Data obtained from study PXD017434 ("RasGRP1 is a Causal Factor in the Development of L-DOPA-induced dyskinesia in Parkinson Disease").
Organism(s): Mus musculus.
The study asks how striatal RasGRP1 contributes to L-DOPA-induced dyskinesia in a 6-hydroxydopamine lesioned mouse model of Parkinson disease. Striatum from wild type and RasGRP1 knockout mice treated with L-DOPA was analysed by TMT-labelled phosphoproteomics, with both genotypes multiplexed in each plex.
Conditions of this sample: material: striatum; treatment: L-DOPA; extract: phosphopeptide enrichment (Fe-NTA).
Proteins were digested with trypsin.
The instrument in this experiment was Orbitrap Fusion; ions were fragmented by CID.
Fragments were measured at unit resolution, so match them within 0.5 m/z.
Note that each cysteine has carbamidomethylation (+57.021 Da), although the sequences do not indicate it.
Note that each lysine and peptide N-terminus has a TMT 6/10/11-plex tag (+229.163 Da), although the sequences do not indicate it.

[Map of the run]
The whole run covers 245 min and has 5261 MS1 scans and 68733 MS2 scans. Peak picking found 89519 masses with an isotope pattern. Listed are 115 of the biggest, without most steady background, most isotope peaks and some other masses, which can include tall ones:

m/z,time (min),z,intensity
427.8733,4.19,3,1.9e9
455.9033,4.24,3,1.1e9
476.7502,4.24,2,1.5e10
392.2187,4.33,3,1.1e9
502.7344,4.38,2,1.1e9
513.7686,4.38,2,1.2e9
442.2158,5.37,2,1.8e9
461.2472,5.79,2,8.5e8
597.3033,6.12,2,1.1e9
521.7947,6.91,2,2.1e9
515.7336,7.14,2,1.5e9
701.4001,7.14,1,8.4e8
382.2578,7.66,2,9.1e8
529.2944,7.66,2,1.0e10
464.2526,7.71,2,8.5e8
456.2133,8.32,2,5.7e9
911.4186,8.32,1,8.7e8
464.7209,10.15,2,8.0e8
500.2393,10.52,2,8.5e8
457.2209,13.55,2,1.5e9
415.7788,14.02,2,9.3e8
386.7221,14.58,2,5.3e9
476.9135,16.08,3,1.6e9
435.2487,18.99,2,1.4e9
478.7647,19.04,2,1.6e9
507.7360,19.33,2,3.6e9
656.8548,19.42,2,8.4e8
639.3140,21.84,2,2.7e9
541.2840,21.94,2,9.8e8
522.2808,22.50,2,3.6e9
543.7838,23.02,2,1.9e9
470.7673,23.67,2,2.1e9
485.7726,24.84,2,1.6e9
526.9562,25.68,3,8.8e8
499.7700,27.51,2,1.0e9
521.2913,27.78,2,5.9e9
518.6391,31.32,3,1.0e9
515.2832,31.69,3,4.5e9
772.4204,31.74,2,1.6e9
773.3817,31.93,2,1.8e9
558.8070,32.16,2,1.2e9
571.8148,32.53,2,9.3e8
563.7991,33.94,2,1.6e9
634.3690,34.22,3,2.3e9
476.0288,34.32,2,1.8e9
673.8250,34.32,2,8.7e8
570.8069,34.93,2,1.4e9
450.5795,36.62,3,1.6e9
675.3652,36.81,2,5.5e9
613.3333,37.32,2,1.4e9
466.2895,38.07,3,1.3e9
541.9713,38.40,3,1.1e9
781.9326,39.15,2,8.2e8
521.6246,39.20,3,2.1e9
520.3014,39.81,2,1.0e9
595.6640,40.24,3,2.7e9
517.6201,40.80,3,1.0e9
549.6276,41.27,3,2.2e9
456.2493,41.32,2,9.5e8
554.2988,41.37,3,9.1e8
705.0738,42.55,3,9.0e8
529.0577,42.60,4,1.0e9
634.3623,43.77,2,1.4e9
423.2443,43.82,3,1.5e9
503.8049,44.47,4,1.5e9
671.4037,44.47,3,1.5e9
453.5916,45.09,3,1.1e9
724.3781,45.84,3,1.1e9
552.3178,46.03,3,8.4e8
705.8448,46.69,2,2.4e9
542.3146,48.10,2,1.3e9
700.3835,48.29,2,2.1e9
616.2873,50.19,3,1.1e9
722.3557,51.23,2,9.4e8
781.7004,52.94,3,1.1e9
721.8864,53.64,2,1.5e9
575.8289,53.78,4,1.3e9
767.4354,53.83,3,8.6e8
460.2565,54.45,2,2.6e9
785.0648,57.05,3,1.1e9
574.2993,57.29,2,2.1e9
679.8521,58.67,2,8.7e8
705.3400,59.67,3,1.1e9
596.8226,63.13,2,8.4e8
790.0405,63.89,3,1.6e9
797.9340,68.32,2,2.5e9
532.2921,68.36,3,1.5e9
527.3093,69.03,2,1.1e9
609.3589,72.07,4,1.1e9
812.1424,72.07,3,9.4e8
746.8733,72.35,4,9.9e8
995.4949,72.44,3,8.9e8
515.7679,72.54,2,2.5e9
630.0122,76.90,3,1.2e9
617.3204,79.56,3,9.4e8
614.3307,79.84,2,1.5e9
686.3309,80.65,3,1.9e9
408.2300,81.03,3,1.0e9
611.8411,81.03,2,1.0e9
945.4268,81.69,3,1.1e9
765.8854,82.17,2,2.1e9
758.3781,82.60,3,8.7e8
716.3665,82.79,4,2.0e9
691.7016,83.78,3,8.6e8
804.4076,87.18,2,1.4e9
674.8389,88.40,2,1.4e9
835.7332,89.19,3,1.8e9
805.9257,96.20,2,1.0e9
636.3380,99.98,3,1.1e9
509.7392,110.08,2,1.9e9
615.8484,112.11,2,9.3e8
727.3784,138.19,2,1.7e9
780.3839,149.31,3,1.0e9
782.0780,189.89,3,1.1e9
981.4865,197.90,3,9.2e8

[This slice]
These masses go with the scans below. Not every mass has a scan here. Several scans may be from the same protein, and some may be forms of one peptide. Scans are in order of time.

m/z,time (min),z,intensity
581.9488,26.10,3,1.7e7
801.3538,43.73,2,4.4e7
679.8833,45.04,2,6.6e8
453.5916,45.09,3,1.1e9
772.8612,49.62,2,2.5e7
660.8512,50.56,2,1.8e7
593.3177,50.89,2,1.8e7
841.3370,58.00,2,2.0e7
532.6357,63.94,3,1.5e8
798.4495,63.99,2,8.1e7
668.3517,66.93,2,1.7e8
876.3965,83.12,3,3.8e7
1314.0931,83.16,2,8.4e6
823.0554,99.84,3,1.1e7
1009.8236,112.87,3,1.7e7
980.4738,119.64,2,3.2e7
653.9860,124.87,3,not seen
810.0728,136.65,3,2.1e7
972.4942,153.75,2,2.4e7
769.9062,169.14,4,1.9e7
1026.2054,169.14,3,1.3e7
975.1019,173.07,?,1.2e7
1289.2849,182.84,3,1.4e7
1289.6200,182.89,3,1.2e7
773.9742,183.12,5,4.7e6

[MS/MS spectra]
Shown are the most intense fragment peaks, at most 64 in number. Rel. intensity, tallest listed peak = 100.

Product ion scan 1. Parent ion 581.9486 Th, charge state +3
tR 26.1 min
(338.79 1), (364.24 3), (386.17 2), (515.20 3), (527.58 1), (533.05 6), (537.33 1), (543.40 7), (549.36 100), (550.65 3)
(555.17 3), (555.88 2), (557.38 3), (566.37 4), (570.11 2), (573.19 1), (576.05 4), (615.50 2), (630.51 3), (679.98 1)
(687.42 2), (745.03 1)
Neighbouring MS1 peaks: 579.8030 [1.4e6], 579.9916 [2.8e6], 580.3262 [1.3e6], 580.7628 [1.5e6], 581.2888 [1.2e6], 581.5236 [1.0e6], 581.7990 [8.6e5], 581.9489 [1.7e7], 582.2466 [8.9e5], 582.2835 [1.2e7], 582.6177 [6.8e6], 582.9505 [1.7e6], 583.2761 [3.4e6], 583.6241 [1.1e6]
What each peak is: 386.17 -> y4, 515.20 -> y5 +E, 615.50 -> b7^2, 566.37 -> b7-98^2, 549.36 -> precursor-98^3, 576.05 -> precursor-18^3
Top candidate: KAS[Phospho]SSDDEGGPR
Probability: 65%
Other contenders: KASSS[Phospho]DDEGGPR - 20%; KASS[Phospho]SDDEGGPR - 15%
Positional isomers that this scan does not fully resolve.

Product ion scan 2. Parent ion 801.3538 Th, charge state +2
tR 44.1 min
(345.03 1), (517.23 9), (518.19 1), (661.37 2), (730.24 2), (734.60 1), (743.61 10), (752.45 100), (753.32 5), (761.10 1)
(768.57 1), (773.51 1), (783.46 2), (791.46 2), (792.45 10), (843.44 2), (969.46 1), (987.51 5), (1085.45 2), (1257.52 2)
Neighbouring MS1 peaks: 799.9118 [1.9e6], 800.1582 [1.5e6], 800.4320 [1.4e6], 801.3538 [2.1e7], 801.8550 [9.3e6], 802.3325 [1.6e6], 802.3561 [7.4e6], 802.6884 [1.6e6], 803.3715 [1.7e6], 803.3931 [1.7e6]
What each peak is: 1257.52 -> y13, 517.23 -> y5 or b3, 752.45 -> precursor-98^2, 792.45 -> precursor-18^2
Top candidate: DGDSGSLGS[Phospho]PSASR
Probability: 30%
Other contenders: DGDSGS[Phospho]LGSPSASR - 20%; DGDS[Phospho]GSLGSPSASR - 20%; DGDSGSLGSPSAS[Phospho]R - 10%
Positional isomers that this scan does not fully resolve.

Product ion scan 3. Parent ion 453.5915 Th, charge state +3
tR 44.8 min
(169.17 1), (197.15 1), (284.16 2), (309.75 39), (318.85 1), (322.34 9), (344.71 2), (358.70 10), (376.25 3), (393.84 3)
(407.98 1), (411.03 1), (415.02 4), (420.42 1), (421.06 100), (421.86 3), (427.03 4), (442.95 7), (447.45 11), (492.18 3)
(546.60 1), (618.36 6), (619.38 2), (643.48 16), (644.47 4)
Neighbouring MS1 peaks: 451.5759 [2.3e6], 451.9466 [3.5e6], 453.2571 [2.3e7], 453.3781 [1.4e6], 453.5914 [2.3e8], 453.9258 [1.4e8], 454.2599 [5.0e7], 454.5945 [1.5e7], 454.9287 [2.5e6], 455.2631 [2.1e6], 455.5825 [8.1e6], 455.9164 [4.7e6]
What each peak is: 376.25 -> y1 +K, 447.45 -> y2 +A, 643.48 -> y4 +PV, 322.34 -> y4^2, 492.18 -> b6^2, 618.36 -> b3-98, 309.75 -> b3-98^2, 358.70 -> b3^2 or b4-98^2, 421.06 -> precursor-98^3, 619.38 -> b3-98 M+1, 644.47 -> y4 M+1
Top candidate: RYS[Phospho]PVAK
Probability: 99%
Other contenders: none found

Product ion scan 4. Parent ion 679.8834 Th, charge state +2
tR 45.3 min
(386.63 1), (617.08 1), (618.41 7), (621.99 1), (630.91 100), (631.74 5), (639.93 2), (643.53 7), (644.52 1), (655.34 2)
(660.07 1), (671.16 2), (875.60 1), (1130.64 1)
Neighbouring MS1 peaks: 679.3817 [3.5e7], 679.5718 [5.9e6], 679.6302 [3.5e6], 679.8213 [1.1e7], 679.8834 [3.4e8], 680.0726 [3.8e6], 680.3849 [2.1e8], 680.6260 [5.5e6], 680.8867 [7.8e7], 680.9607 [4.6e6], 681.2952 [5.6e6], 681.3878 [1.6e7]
What each peak is: 643.53 -> y4, 875.60 -> y6-98, 618.41 -> b3-98, 630.91 -> precursor-98^2, 644.52 -> y4 M+1
Top candidate: RYS[Phospho]PVAK
Probability: 90%
Other contenders: none found

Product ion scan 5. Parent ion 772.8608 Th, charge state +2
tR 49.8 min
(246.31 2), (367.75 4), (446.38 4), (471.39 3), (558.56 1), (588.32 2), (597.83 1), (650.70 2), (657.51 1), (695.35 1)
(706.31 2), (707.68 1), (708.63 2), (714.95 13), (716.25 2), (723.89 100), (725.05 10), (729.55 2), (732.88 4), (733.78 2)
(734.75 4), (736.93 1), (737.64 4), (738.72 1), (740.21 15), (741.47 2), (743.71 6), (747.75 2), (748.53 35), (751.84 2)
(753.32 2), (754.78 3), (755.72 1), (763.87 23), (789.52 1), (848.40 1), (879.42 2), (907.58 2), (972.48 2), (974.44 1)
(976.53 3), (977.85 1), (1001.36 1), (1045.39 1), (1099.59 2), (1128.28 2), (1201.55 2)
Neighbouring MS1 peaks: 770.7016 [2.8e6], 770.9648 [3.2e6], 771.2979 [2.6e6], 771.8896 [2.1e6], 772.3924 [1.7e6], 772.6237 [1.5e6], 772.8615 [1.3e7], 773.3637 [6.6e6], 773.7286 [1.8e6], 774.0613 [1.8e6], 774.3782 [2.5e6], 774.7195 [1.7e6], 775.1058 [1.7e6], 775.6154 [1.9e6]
What each peak is: 446.38 -> y4, 976.53 -> y10, 471.39 -> b3-98, 1201.55 -> b11-98, 723.89 -> precursor-98^2, 763.87 -> precursor-18^2
Top candidate: TAS[Phospho]AGTVSDAEAR
Probability: 90%
Other contenders: T[Phospho]ASAGTVSDAEAR - 10%
Positional isomers that this scan does not fully resolve.

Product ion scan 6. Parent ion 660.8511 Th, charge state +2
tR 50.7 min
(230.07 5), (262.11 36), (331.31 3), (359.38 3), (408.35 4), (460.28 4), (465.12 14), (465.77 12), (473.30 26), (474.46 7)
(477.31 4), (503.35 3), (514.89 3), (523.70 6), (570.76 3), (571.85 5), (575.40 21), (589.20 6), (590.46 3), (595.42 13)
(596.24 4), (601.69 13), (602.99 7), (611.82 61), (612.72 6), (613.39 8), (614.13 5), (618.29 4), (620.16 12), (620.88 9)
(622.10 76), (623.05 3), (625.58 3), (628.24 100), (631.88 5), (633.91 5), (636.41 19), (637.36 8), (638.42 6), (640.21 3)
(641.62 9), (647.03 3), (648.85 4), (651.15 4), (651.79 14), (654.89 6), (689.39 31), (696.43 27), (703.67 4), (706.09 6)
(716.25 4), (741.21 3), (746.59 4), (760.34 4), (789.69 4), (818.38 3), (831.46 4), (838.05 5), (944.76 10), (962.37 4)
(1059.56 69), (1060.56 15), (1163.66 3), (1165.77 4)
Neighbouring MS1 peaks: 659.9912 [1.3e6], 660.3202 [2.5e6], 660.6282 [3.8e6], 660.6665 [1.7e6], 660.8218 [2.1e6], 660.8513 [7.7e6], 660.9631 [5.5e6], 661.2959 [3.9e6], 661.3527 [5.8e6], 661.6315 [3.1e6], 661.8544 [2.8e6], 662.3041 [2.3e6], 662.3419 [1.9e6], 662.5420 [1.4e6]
What each peak is: 262.11 -> y2 +SR, 618.29 -> y6, 818.38 -> y8 +SI, 962.37 -> y10 +GS, 503.35 -> b3 +EGS, 590.46 -> b4 +S, 760.34 -> b6 +IG, 831.46 -> b7 +A, 944.76 -> b8 +I, 1059.56 -> b9 +D, 331.31 -> a1, 651.79 -> precursor-18^2, 1060.56 -> b9 M+1
Top candidate: EGSSIGAIDSR
Probability: 85%
Other contenders: none found

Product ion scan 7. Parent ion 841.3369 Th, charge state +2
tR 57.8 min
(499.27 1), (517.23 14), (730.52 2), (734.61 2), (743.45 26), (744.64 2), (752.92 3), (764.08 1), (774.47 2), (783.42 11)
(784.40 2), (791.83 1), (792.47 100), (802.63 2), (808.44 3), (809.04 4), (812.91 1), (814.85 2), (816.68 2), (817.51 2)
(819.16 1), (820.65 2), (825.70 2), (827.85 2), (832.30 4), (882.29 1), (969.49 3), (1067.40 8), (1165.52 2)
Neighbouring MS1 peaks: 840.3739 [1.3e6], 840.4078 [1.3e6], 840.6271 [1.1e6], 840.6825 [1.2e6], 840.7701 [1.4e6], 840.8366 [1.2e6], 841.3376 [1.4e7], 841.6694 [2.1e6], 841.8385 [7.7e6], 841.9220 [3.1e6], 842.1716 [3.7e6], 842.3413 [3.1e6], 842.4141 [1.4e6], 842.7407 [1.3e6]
What each peak is: 517.23 -> b3 +DGD, 792.47 -> precursor-98^2, 832.30 -> precursor-18^2
Top candidate: DGDSGSLGS[Phospho]PSAS[Phospho]R
Probability: 25%
Other contenders: DGDSGSLGS[Phospho]PS[Phospho]ASR - 20%
Positional isomers that this scan does not fully resolve.

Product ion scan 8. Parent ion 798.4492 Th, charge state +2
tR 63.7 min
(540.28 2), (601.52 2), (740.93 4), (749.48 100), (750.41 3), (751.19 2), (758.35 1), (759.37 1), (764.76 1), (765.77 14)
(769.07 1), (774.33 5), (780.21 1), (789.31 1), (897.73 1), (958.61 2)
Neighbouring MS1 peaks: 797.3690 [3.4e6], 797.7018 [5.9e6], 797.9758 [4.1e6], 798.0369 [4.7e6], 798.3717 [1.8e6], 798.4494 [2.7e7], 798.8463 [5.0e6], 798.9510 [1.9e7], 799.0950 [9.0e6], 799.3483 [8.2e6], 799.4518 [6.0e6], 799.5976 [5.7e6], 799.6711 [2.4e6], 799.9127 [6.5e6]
What each peak is: 601.52 -> y5, 958.61 -> y6 +K, 540.28 -> b3-98, 897.73 -> b4-98, 749.48 -> precursor-98^2
Top candidate: QLS[Phospho]KPLSER
Probability: 90%
Other contenders: none found

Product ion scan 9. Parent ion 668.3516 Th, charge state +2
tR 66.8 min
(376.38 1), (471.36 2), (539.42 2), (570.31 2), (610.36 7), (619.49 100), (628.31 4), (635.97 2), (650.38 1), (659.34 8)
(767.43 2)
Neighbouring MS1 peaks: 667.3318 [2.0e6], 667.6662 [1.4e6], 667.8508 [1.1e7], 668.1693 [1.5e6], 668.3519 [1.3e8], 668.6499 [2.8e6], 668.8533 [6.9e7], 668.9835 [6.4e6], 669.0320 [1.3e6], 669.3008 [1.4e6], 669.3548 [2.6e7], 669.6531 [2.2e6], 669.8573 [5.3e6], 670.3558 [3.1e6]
What each peak is: 376.38 -> y1 +K, 539.42 -> y2 +Y, 471.36 -> b3-98, 570.31 -> b4-98, 619.49 -> precursor-98^2, 659.34 -> precursor-18^2
Top candidate: TAS[Phospho]VEYK
Probability: 70%
Other contenders: T[Phospho]ASVEYK - 30%
Positional isomers that this scan does not fully resolve.

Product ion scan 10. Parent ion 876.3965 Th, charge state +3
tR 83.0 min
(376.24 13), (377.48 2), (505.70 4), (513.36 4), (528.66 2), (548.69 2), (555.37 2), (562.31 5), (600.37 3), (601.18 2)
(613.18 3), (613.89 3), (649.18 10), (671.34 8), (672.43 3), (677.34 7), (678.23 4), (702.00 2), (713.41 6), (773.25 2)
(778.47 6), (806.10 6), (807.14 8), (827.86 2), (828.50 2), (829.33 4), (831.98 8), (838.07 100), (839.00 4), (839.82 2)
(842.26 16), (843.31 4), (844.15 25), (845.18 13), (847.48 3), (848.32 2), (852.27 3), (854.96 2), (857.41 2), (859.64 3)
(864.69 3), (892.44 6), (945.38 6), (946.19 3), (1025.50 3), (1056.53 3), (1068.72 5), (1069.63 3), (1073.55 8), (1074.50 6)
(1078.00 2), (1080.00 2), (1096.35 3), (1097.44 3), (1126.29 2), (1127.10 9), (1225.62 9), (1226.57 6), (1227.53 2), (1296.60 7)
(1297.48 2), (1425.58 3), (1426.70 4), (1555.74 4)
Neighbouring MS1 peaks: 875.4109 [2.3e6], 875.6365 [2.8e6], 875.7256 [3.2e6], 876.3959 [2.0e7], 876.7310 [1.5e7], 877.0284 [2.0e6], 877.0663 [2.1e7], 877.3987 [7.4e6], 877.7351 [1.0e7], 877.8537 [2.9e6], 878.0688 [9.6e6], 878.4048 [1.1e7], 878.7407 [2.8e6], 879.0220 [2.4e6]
What each peak is: 376.24 -> y1 +K, 562.31 -> y3 +GE, 677.34 -> y4 +D, 945.38 -> y6 +TS[Phospho], 1073.55 -> y8 +GA, 702.00 -> y11^2 +AEE, 600.37 -> b4, 671.34 -> b5 +A, 1025.50 -> b8 +PQE, 1225.62 -> b10 +AE, 1296.60 -> b11 +A, 649.18 -> b11^2, 1425.58 -> b12 +E, 713.41 -> b12^2, 842.26 -> b15^2 +EGA, 892.44 -> b16^2 +T, 847.48 -> y6-98, 672.43 -> b5 M+1, 678.23 -> y4 M+1, 946.19 -> y6 M+1, 1074.50 -> y8 M+1, 1226.57 -> b10 M+1, 1297.48 -> b11 M+1
Top candidate: GPSEAPQEAEAEEGATS[Phospho]DGEK
Probability: 95%
Other contenders: none found

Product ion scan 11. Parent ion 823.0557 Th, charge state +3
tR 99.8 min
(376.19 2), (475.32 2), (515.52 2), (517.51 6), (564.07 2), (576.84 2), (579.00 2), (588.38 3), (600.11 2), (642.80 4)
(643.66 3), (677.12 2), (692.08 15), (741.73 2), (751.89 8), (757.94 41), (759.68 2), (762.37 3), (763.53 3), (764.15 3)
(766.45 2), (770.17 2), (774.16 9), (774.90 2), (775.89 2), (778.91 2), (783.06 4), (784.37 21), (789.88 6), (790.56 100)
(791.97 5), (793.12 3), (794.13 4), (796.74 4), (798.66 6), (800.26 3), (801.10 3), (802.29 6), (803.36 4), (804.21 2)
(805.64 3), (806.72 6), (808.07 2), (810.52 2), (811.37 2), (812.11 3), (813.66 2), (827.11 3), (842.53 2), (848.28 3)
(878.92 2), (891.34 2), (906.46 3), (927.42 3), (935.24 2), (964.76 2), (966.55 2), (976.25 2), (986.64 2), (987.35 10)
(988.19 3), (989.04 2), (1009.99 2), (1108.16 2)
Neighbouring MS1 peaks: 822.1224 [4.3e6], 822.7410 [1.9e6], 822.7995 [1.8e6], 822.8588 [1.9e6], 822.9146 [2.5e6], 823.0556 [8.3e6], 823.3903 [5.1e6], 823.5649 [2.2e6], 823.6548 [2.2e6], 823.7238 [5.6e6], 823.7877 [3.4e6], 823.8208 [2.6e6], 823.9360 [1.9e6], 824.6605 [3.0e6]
What each peak is: 588.38 -> y3 +LVK, 692.08 -> y10^2, 987.35 -> b9-98, 808.07 -> b15-98^2, 790.56 -> precursor-98^3, 988.19 -> b9-98 M+1
Top candidate: DGDSGSLGS[Phospho]PSASRES[Phospho]LVK
Probability: 35%
Other contenders: DGDSGSLGS[Phospho]PSAS[Phospho]RESLVK - 35%; DGDSGSLGS[Phospho]PS[Phospho]ASRESLVK - 5%; DGDS[Phospho]GSLGSPSAS[Phospho]RESLVK - 5%
Positional isomers that this scan does not fully resolve.

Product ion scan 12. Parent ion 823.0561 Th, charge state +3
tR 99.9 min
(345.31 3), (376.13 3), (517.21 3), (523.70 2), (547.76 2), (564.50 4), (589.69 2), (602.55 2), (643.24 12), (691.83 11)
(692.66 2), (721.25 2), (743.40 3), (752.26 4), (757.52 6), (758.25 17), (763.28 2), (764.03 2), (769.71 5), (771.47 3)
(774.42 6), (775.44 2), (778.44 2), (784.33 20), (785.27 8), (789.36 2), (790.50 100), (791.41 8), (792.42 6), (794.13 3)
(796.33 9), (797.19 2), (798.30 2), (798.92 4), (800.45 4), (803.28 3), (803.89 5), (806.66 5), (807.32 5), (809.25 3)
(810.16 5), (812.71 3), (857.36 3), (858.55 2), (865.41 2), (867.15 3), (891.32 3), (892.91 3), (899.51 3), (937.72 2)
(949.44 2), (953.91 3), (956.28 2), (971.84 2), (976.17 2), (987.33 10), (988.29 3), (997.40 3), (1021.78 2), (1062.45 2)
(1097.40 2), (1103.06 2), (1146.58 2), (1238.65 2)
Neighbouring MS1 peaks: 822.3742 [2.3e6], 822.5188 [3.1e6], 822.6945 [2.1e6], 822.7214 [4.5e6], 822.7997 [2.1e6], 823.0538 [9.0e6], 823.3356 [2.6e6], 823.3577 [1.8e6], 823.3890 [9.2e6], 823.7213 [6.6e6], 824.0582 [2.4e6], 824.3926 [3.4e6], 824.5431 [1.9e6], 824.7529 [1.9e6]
What each peak is: 376.13 -> y1 +K, 691.83 -> y10^2, 803.89 -> y12^2 +GS[Phospho], 345.31 -> b1 +D, 517.21 -> b3 +GD, 987.33 -> b9-98, 743.40 -> b14-98^2, 784.33 -> b14-17^2, 891.32 -> b16-98^2, 643.24 -> b5-18 or y9^2, 790.50 -> precursor-98^3, 988.29 -> b9-98 M+1
Top candidate: DGDSGSLGS[Phospho]PSASRES[Phospho]LVK
Probability: 55%
Other contenders: DGDS[Phospho]GSLGSPSASRES[Phospho]LVK - 20%; DGDSGS[Phospho]LGSPSASRES[Phospho]LVK - 10%
Positional isomers that this scan does not fully resolve.

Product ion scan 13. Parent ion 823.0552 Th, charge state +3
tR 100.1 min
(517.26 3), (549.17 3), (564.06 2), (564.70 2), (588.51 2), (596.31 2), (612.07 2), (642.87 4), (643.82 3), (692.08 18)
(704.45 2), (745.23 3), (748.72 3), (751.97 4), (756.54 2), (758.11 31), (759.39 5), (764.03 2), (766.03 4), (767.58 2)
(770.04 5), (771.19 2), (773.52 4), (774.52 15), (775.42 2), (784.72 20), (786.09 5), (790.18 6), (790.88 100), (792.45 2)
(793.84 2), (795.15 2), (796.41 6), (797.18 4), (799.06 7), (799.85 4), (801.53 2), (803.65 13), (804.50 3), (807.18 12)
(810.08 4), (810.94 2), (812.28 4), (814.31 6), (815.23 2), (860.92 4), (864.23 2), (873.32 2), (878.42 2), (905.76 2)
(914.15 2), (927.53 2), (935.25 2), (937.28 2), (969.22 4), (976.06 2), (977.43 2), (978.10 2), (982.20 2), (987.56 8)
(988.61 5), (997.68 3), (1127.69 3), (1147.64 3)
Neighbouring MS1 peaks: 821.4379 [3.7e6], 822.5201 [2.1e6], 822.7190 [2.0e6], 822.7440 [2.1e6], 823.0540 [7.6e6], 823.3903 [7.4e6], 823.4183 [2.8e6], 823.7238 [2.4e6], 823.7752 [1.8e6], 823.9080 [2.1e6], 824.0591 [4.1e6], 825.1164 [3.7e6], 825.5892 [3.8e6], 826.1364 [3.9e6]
What each peak is: 588.51 -> y3 +LVK, 1127.69 -> y7, 692.08 -> y10^2 +PSA, 803.65 -> y12^2 +GS[Phospho], 517.26 -> b3 +DGD, 997.68 -> b18-98^2, 790.88 -> precursor-98^3
Top candidate: DGDSGSLGS[Phospho]PSAS[Phospho]RESLVK
Probability: 35%
Other contenders: DGDSGSLGS[Phospho]PSASRES[Phospho]LVK - 30%; DGDSGSLGS[Phospho]PS[Phospho]ASRESLVK - 20%
Positional isomers that this scan does not fully resolve.

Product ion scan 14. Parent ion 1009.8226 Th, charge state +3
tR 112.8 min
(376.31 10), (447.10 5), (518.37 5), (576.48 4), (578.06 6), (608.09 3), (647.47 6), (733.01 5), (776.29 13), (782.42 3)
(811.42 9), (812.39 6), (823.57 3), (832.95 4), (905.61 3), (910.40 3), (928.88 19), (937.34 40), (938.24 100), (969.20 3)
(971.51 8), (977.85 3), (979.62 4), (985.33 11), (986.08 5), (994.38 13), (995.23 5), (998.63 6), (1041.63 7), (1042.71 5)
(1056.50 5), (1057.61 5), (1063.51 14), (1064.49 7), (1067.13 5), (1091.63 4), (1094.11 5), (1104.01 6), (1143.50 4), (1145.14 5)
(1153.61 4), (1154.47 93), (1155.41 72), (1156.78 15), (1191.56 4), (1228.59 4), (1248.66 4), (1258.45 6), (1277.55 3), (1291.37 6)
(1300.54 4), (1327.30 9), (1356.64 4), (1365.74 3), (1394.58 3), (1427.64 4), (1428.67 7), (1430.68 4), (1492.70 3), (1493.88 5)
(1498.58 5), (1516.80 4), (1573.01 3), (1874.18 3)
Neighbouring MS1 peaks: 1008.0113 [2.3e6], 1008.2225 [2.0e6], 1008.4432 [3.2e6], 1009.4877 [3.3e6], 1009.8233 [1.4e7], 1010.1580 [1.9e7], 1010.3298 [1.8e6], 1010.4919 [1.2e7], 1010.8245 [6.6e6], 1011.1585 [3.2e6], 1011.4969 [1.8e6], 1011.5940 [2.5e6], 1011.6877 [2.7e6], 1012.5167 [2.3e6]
What each peak is: 376.31 -> y1 +K, 518.37 -> y3 +AA, 647.47 -> y4 +E, 776.29 -> y5 +E, 905.61 -> y6 +E, 1063.51 -> y8 +GT, 1191.56 -> y9 +Q, 1248.66 -> y10 +G, 733.01 -> y12^2 +ES, 937.34 -> y16^2, 994.38 -> y17^2 +I, 811.42 -> b5, 1041.63 -> b7 +TE, 1154.47 -> b8 +I, 1492.70 -> b11 +PLQ, 782.42 -> b12^2 +A, 985.33 -> y17-18^2, 1143.50 -> y20-98^2, 1056.50 -> b8-98, 1153.61 -> b9-98, 1277.55 -> b23-98^2, 928.88 -> y16-18^2 or y16-17^2, 812.39 -> b5 M+1, 1042.71 -> b7 M+1, 1064.49 -> y8 M+1, 1155.41 -> b8 M+1
Top candidate: QAQSS[Phospho]TEIPLQAESGQGTEEEAAK
Probability: 55%
Other contenders: QAQS[Phospho]STEIPLQAESGQGTEEEAAK - 25%; QAQSST[Phospho]EIPLQAESGQGTEEEAAK - 15%
Positional isomers that this scan does not fully resolve.

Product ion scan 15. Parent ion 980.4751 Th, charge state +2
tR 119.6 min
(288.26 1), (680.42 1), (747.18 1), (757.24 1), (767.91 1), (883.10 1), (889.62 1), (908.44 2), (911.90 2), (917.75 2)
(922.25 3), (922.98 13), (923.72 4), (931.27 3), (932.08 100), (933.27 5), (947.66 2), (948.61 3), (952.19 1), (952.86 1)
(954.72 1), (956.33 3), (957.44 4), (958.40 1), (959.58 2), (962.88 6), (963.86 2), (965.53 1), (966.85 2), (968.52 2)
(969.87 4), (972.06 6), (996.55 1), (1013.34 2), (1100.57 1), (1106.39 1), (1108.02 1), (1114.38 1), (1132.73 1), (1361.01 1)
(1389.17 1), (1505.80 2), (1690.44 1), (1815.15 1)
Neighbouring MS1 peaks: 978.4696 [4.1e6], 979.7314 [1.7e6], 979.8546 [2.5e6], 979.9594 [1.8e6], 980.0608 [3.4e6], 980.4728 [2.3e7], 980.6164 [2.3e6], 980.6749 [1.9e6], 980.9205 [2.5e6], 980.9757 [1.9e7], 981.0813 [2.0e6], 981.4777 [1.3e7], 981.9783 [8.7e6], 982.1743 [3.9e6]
What each peak is: 288.26 -> y2 +LR, 1505.80 -> b13
Top candidate: EQLMNSSLGSGTAS[Phospho]LR
Probability: 50%
Other contenders: EQLMNS[Phospho]SLGSGTASLR - 15%; EQLMNSSLGS[Phospho]GTASLR - 15%; EQLMNSSLGSGT[Phospho]ASLR - 5%
Positional isomers that this scan does not fully resolve.

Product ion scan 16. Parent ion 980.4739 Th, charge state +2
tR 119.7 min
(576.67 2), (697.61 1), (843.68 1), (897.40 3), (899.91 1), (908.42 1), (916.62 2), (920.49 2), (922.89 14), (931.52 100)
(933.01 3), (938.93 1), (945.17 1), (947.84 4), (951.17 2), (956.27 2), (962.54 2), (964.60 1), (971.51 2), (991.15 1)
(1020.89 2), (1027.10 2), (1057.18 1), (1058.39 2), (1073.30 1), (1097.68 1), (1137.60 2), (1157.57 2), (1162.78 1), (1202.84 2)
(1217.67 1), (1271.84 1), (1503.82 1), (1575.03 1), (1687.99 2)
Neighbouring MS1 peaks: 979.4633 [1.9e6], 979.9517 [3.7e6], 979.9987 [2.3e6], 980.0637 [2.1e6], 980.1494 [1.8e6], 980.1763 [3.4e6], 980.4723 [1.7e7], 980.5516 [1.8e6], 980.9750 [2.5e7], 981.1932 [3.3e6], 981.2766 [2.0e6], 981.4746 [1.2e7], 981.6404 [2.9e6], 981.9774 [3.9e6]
What each peak is: 1503.82 -> y15-98, 1687.99 -> b15-98, 931.52 -> precursor-98^2, 971.51 -> precursor-18^2
Top candidate: EQLMNSSLGS[Phospho]GTASLR
Probability: 25%
Other contenders: EQLMNSSLGSGTAS[Phospho]LR - 20%; EQLMNSS[Phospho]LGSGTASLR - 15%; EQLMNS[Phospho]SLGSGTASLR - 15%
Positional isomers that this scan does not fully resolve.

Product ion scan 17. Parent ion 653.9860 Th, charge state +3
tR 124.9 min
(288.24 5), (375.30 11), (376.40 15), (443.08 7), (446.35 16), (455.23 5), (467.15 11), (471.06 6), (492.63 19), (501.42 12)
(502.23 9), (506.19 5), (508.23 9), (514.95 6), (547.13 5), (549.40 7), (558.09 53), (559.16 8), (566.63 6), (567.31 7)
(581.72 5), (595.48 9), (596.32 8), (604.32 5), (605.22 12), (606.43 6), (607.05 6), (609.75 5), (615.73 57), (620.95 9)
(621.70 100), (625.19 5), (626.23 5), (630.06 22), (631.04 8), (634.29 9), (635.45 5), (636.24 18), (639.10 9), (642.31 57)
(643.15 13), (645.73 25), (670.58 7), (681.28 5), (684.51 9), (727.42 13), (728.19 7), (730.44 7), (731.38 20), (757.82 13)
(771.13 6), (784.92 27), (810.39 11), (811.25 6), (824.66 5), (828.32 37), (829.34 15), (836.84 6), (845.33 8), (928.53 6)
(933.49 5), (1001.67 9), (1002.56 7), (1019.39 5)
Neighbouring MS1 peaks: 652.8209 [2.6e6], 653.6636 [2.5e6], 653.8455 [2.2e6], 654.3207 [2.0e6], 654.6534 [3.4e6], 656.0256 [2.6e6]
What each peak is: 288.24 -> y2 +LR, 375.30 -> y3 +S, 446.35 -> y4 +A, 604.32 -> y6 +GT, 828.32 -> y8 +GS[Phospho], 514.95 -> y10^2 +SL, 615.73 -> y12^2 +NS, 731.38 -> b4, 845.33 -> b5 +N, 1019.39 -> b7 +SS, 595.48 -> b9^2 +LG, 757.82 -> b12^2 +S[Phospho]GT, 730.44 -> y8-98, 630.06 -> b10-98^2, 558.09 -> y11^2 or b8-18^2, 621.70 -> precursor-98^3, 829.34 -> y8 M+1
Top candidate: EQLMNSSLGS[Phospho]GTASLR
Probability: 90%
Other contenders: EQLMNSSLGSGT[Phospho]ASLR - 10%
Positional isomers that this scan does not fully resolve.

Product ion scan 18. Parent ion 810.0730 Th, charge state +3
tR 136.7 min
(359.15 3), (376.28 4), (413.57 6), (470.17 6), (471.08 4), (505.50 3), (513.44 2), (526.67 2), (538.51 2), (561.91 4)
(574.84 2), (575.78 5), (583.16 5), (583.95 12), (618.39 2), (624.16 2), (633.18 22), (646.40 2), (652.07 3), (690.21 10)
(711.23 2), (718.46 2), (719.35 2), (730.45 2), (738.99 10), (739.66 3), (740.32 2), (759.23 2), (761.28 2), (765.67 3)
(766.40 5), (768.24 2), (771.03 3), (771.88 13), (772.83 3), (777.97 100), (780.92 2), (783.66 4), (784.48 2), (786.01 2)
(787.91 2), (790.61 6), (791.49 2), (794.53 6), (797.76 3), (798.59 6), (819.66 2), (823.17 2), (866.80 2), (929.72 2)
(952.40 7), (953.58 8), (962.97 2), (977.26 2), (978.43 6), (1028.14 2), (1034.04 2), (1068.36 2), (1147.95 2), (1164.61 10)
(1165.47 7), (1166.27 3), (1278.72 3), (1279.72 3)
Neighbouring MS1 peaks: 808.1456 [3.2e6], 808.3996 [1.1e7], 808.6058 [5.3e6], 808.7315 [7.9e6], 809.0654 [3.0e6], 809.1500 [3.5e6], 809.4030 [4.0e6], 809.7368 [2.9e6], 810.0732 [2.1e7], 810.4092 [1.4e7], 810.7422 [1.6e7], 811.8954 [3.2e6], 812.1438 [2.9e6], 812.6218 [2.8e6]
What each peak is: 376.28 -> y1 +K, 505.50 -> y2 +E, 766.40 -> y4 +NF, 952.40 -> y5 +W, 1164.61 -> y7 +PD, 1278.72 -> y8 +N, 575.78 -> b7^2, 633.18 -> b8^2 +N, 738.99 -> b10^2 +PD, 470.17 -> b6-98^2, 583.95 -> b8-98^2, 690.21 -> b10-98^2, 953.58 -> b13-18^2, 1165.47 -> y7 M+1
Top candidate: ENRQS[Phospho]IINPDWNFEK
Probability: 99%
Other contenders: none found

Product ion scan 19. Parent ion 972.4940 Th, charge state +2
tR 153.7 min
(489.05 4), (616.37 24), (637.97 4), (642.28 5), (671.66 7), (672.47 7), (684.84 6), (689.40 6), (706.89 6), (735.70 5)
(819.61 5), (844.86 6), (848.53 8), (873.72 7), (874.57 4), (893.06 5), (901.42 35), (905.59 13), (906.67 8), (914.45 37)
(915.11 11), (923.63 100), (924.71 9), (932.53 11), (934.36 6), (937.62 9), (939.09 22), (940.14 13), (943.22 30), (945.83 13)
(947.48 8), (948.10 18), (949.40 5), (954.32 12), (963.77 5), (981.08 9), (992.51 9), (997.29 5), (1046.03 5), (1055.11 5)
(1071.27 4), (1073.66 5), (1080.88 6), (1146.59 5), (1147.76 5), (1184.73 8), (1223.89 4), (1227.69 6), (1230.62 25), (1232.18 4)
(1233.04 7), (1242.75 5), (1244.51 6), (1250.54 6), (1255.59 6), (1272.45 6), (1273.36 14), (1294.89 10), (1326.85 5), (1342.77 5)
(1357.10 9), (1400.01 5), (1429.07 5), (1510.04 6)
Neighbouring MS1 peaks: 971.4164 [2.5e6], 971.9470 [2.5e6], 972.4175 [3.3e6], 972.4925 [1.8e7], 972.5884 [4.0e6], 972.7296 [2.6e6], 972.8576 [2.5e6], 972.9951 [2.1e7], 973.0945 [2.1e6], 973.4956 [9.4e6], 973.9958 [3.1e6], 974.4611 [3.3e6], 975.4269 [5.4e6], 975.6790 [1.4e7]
What each peak is: 689.40 -> y4, 873.72 -> y6 +LA, 1230.62 -> y9 +PME, 1071.27 -> b7, 1255.59 -> b9 +LA, 672.47 -> y4-17, 616.37 -> b4-98, 914.45 -> a6, 923.63 -> precursor-98^2, 874.57 -> y6 M+1
Top candidate: DTTS[Phospho]PMELAALEK
Probability: 80%
Other contenders: DTT[Phospho]SPMELAALEK - 10%; DT[Phospho]TSPMELAALEK - 10%
Positional isomers that this scan does not fully resolve.

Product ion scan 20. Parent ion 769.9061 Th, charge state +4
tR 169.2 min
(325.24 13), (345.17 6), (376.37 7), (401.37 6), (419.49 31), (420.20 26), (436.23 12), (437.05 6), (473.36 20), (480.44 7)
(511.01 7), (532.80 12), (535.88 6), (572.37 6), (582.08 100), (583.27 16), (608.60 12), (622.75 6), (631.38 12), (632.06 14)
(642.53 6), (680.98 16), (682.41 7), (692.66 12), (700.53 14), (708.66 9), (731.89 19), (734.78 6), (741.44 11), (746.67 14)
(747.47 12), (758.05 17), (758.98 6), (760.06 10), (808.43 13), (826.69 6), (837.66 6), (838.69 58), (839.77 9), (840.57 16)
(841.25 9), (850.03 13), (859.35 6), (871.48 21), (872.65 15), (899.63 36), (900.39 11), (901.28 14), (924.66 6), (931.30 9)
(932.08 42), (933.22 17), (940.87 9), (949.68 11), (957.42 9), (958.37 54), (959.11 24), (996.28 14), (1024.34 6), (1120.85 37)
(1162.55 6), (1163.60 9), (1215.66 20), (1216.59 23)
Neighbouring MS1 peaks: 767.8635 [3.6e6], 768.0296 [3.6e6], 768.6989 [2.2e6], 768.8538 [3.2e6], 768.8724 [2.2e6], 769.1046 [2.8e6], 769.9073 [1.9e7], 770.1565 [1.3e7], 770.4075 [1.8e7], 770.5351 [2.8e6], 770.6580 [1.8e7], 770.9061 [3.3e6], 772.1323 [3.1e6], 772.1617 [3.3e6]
What each peak is: 376.37 -> y1 +K, 473.36 -> y2 +P, 741.44 -> y4 +TS[Phospho], 1162.55 -> y8, 582.08 -> y8^2, 631.38 -> y9^2 +V, 680.98 -> y10^2 +V, 572.37 -> b3 +LTQ, 871.48 -> b6 +ADI, 1215.66 -> b9 +SEQ, 758.05 -> b12^2 +PAM, 808.43 -> b13^2 +T, 1163.60 -> y9-98, 682.41 -> y11-98^2, 850.03 -> b14-18^2, 899.63 -> b15-18^2, 838.69 -> y5 or y13-18^2, 958.37 -> b16^2 or b7, 872.65 -> b6 M+1
Top candidate: LTQADISEQPAMTTVVPQVPTS[Phospho]PK
Probability: 85%
Other contenders: LTQADISEQPAMTTVVPQVPT[Phospho]SPK - 10%
Positional isomers that this scan does not fully resolve.

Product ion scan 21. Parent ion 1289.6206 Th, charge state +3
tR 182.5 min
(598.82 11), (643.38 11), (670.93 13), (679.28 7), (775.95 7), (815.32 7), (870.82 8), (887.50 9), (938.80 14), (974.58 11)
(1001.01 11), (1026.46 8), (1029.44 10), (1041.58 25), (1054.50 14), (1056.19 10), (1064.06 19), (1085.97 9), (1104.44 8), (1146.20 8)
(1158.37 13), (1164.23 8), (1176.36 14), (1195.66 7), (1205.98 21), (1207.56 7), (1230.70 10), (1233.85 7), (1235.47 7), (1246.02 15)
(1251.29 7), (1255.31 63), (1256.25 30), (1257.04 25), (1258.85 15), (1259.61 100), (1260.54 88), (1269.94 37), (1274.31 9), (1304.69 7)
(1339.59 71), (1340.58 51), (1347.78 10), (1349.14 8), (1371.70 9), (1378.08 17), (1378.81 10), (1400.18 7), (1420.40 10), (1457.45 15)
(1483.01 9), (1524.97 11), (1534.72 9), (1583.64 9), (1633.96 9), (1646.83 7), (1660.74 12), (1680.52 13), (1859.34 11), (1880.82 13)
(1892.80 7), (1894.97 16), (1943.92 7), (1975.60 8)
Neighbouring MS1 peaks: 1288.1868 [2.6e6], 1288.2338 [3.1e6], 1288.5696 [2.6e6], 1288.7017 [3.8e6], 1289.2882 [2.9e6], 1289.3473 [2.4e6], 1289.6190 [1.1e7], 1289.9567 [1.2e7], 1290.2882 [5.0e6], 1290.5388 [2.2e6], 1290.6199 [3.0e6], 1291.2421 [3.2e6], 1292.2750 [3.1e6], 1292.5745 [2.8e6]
What each peak is: 887.50 -> y9, 1054.50 -> y10 +S[Phospho], 1339.59 -> y13 +PST, 1176.36 -> y23^2, 1026.46 -> b8, 643.38 -> b11^2 +STA, 815.32 -> b15^2, 1064.06 -> b20^2, 1164.23 -> b22^2 +SL, 1371.70 -> y29-98^2, 1255.31 -> b24-18^2, 1420.40 -> y30-98^2 or y29^2, 1340.58 -> y13 M+1
Top candidate: VGLVEDSPSTAGDGDDSPVVSLTVPSTS[Phospho]PPSSSGLSR picked at isotope +1
Probability: 40%
Other contenders: VGLVEDSPSTAGDGDDS[Phospho]PVVSLTVPSTSPPSSSGLSR picked at isotope +1 - 20%; VGLVEDSPSTAGDGDDSPVVSLTVPS[Phospho]TSPPSSSGLSR picked at isotope +1 - 5%
Positional isomers that this scan does not fully resolve.

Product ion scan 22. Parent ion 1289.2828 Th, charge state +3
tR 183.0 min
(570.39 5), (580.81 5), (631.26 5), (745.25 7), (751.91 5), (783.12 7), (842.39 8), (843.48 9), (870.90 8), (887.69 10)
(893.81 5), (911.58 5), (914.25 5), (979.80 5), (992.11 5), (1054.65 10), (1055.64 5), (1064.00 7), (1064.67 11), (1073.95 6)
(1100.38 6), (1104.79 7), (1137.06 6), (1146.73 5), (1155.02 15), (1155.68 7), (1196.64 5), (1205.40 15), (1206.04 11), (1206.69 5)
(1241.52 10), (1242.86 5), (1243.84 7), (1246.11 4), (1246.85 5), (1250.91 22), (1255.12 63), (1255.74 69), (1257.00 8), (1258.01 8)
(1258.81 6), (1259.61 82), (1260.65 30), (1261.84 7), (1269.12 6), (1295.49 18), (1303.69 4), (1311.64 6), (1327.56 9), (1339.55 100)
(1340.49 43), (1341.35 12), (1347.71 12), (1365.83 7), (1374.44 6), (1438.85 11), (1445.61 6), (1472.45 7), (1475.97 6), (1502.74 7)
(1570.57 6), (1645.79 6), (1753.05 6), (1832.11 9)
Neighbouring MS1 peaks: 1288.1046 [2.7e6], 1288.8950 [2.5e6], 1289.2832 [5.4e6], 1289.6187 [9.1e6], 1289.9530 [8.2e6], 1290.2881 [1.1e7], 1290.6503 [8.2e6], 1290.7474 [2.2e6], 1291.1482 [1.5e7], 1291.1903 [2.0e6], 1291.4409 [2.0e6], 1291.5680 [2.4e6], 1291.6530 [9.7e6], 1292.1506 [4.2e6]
What each peak is: 887.69 -> y9, 1259.61 -> y13, 1250.91 -> y26^2, 842.39 -> b6, 1365.83 -> b11, 1054.65 -> b19^2, 1241.52 -> y13-18, 911.58 -> b7-98, 1196.64 -> b10-98, 1155.02 -> b22-98^2, 1205.40 -> b23-98^2, 1303.69 -> b25-98^2, 570.39 -> a4, 1260.65 -> y13 M+1
Top candidate: VGLVEDS[Phospho]PSTAGDGDDSPVVSLTVPSTSPPSSSGLSR
Probability: 35%
Other contenders: VGLVEDSPSTAGDGDDSPVVSLTVPSTS[Phospho]PPSSSGLSR - 5%; VGLVEDSPSTAGDGDDS[Phospho]PVVSLTVPSTSPPSSSGLSR - 5%
Positional isomers that this scan does not fully resolve.

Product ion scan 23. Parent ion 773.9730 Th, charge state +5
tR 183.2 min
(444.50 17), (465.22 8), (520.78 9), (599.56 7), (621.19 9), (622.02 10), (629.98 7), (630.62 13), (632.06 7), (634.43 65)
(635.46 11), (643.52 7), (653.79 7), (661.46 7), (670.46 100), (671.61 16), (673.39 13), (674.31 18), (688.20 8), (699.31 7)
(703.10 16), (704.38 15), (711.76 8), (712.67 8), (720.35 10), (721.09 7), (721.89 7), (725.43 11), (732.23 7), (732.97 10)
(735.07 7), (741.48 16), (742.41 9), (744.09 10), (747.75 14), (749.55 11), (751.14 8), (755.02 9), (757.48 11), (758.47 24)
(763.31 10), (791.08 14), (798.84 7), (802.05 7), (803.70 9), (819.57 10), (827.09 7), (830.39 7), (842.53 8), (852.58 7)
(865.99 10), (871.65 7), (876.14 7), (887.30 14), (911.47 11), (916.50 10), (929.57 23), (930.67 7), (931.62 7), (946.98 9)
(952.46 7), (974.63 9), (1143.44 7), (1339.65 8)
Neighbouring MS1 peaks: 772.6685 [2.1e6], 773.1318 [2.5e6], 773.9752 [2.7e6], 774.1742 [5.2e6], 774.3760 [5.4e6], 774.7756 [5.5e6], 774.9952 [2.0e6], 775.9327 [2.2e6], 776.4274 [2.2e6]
What each peak is: 887.30 -> y9, 444.50 -> y9^2, 622.02 -> y12^2 +STS[Phospho], 1339.65 -> y13 +P, 670.46 -> y13^2, 827.09 -> y16^2 +LTV, 842.53 -> b6, 929.57 -> b7 +S, 634.43 -> b11-18^2, 930.67 -> b7 M+1
Top candidate: VGLVEDSPSTAGDGDDSPVVSLTVPSTS[Phospho]PPSSSGLSR
Probability: 30%
Other contenders: VGLVEDSPSTAGDGDDSPVVSLTVPS[Phospho]TSPPSSSGLSR - 15%; VGLVEDSPSTAGDGDDSPVVSLTVPST[Phospho]SPPSSSGLSR - 10%
Positional isomers that this scan does not fully resolve.

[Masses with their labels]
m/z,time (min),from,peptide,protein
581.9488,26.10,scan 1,KAS[Phospho]SSDDEGGPR (site uncertain),Akap12
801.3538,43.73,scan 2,DGDSGSLGS[Phospho]PSASR (only a guess),"Smpd3, if the peptide is right"
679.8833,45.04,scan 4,RYS[Phospho]PVAK,Dlg4
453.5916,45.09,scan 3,RYS[Phospho]PVAK,Dlg4
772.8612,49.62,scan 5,TAS[Phospho]AGTVSDAEAR (site uncertain),Raph1
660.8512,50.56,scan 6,EGSSIGAIDSR,Cs
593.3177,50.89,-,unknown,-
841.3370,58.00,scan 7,DGDSGSLGS[Phospho]PSAS[Phospho]R (only a guess),"Smpd3, if the peptide is right"
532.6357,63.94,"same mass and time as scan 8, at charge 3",QLS[Phospho]KPLSER,Pacs1
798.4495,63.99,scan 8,QLS[Phospho]KPLSER,Pacs1
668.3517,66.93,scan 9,TAS[Phospho]VEYK (site uncertain),Smpd3
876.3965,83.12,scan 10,GPSEAPQEAEAEEGATS[Phospho]DGEK,Akap12
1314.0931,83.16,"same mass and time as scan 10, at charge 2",GPSEAPQEAEAEEGATS[Phospho]DGEK,Akap12
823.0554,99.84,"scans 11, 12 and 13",DGDSGSLGS[Phospho]PSASRES[Phospho]LVK (site uncertain),Smpd3
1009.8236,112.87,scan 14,QAQSS[Phospho]TEIPLQAESGQGTEEEAAK (site uncertain),Akap12
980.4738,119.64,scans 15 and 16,EQLMNSSLGSGTAS[Phospho]LR (site uncertain),Dlg4
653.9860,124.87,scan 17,EQLMNSSLGS[Phospho]GTASLR (site uncertain),Dlg4
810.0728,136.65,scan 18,ENRQS[Phospho]IINPDWNFEK,Nsf
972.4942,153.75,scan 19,DTTS[Phospho]PMELAALEK (site uncertain),Pacs1
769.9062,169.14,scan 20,LTQADISEQPAMTTVVPQVPTS[Phospho]PK (site uncertain),Raph1
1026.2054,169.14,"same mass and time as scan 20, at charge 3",LTQADISEQPAMTTVVPQVPTS[Phospho]PK (site uncertain),Raph1
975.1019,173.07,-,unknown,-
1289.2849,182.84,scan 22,VGLVEDS[Phospho]PSTAGDGDDSPVVSLTVPSTSPPSSSGLSR (only a guess),"Pacs1, if the peptide is right"
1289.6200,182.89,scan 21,VGLVEDSPSTAGDGDDSPVVSLTVPSTS[Phospho]PPSSSGLSR picked at isotope +1 (only a guess),"Pacs1, if the peptide is right"
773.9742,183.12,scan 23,VGLVEDSPSTAGDGDDSPVVSLTVPSTS[Phospho]PPSSSGLSR (only a guess),"Pacs1, if the peptide is right"

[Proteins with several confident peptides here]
- Scans 1, 10 and 14: 3 peptides of A-kinase anchor protein 12 (Akap12, Q9WTQ5). These scans cover residues 231-254, 568-588 and 680-691 of its 1684 residues.
- Scans 3, 4, 15 and 17: 2 peptides of Disks large homolog 4 (Dlg4, Q62108). These scans cover residues 293-299 and 409-424 of its 724 residues. Scan 16 may belong here too.
- Scans 5 and 20: 2 peptides of Ras association (RalGDS/AF-6) and pleckstrin homology domains 1 (Raph1, F2Z3U3). These scans cover residues 190-202 and 1148-1171 of its 1266 residues.
- Scans 8 and 19: 2 peptides of Phosphofurin acidic cluster sorting protein 1 (Pacs1, Q8K212). These scans cover residues 425-437 and 515-523 of its 961 residues. Scans 21, 22 and 23 may belong here too.
- Scans 9, 11 and 12: 2 peptides of Sphingomyelin phosphodiesterase 3 (Smpd3, Q9JJY3). These scans cover residues 206-212 and 284-302 of its 655 residues. Scans 2, 7 and 13 may belong here too.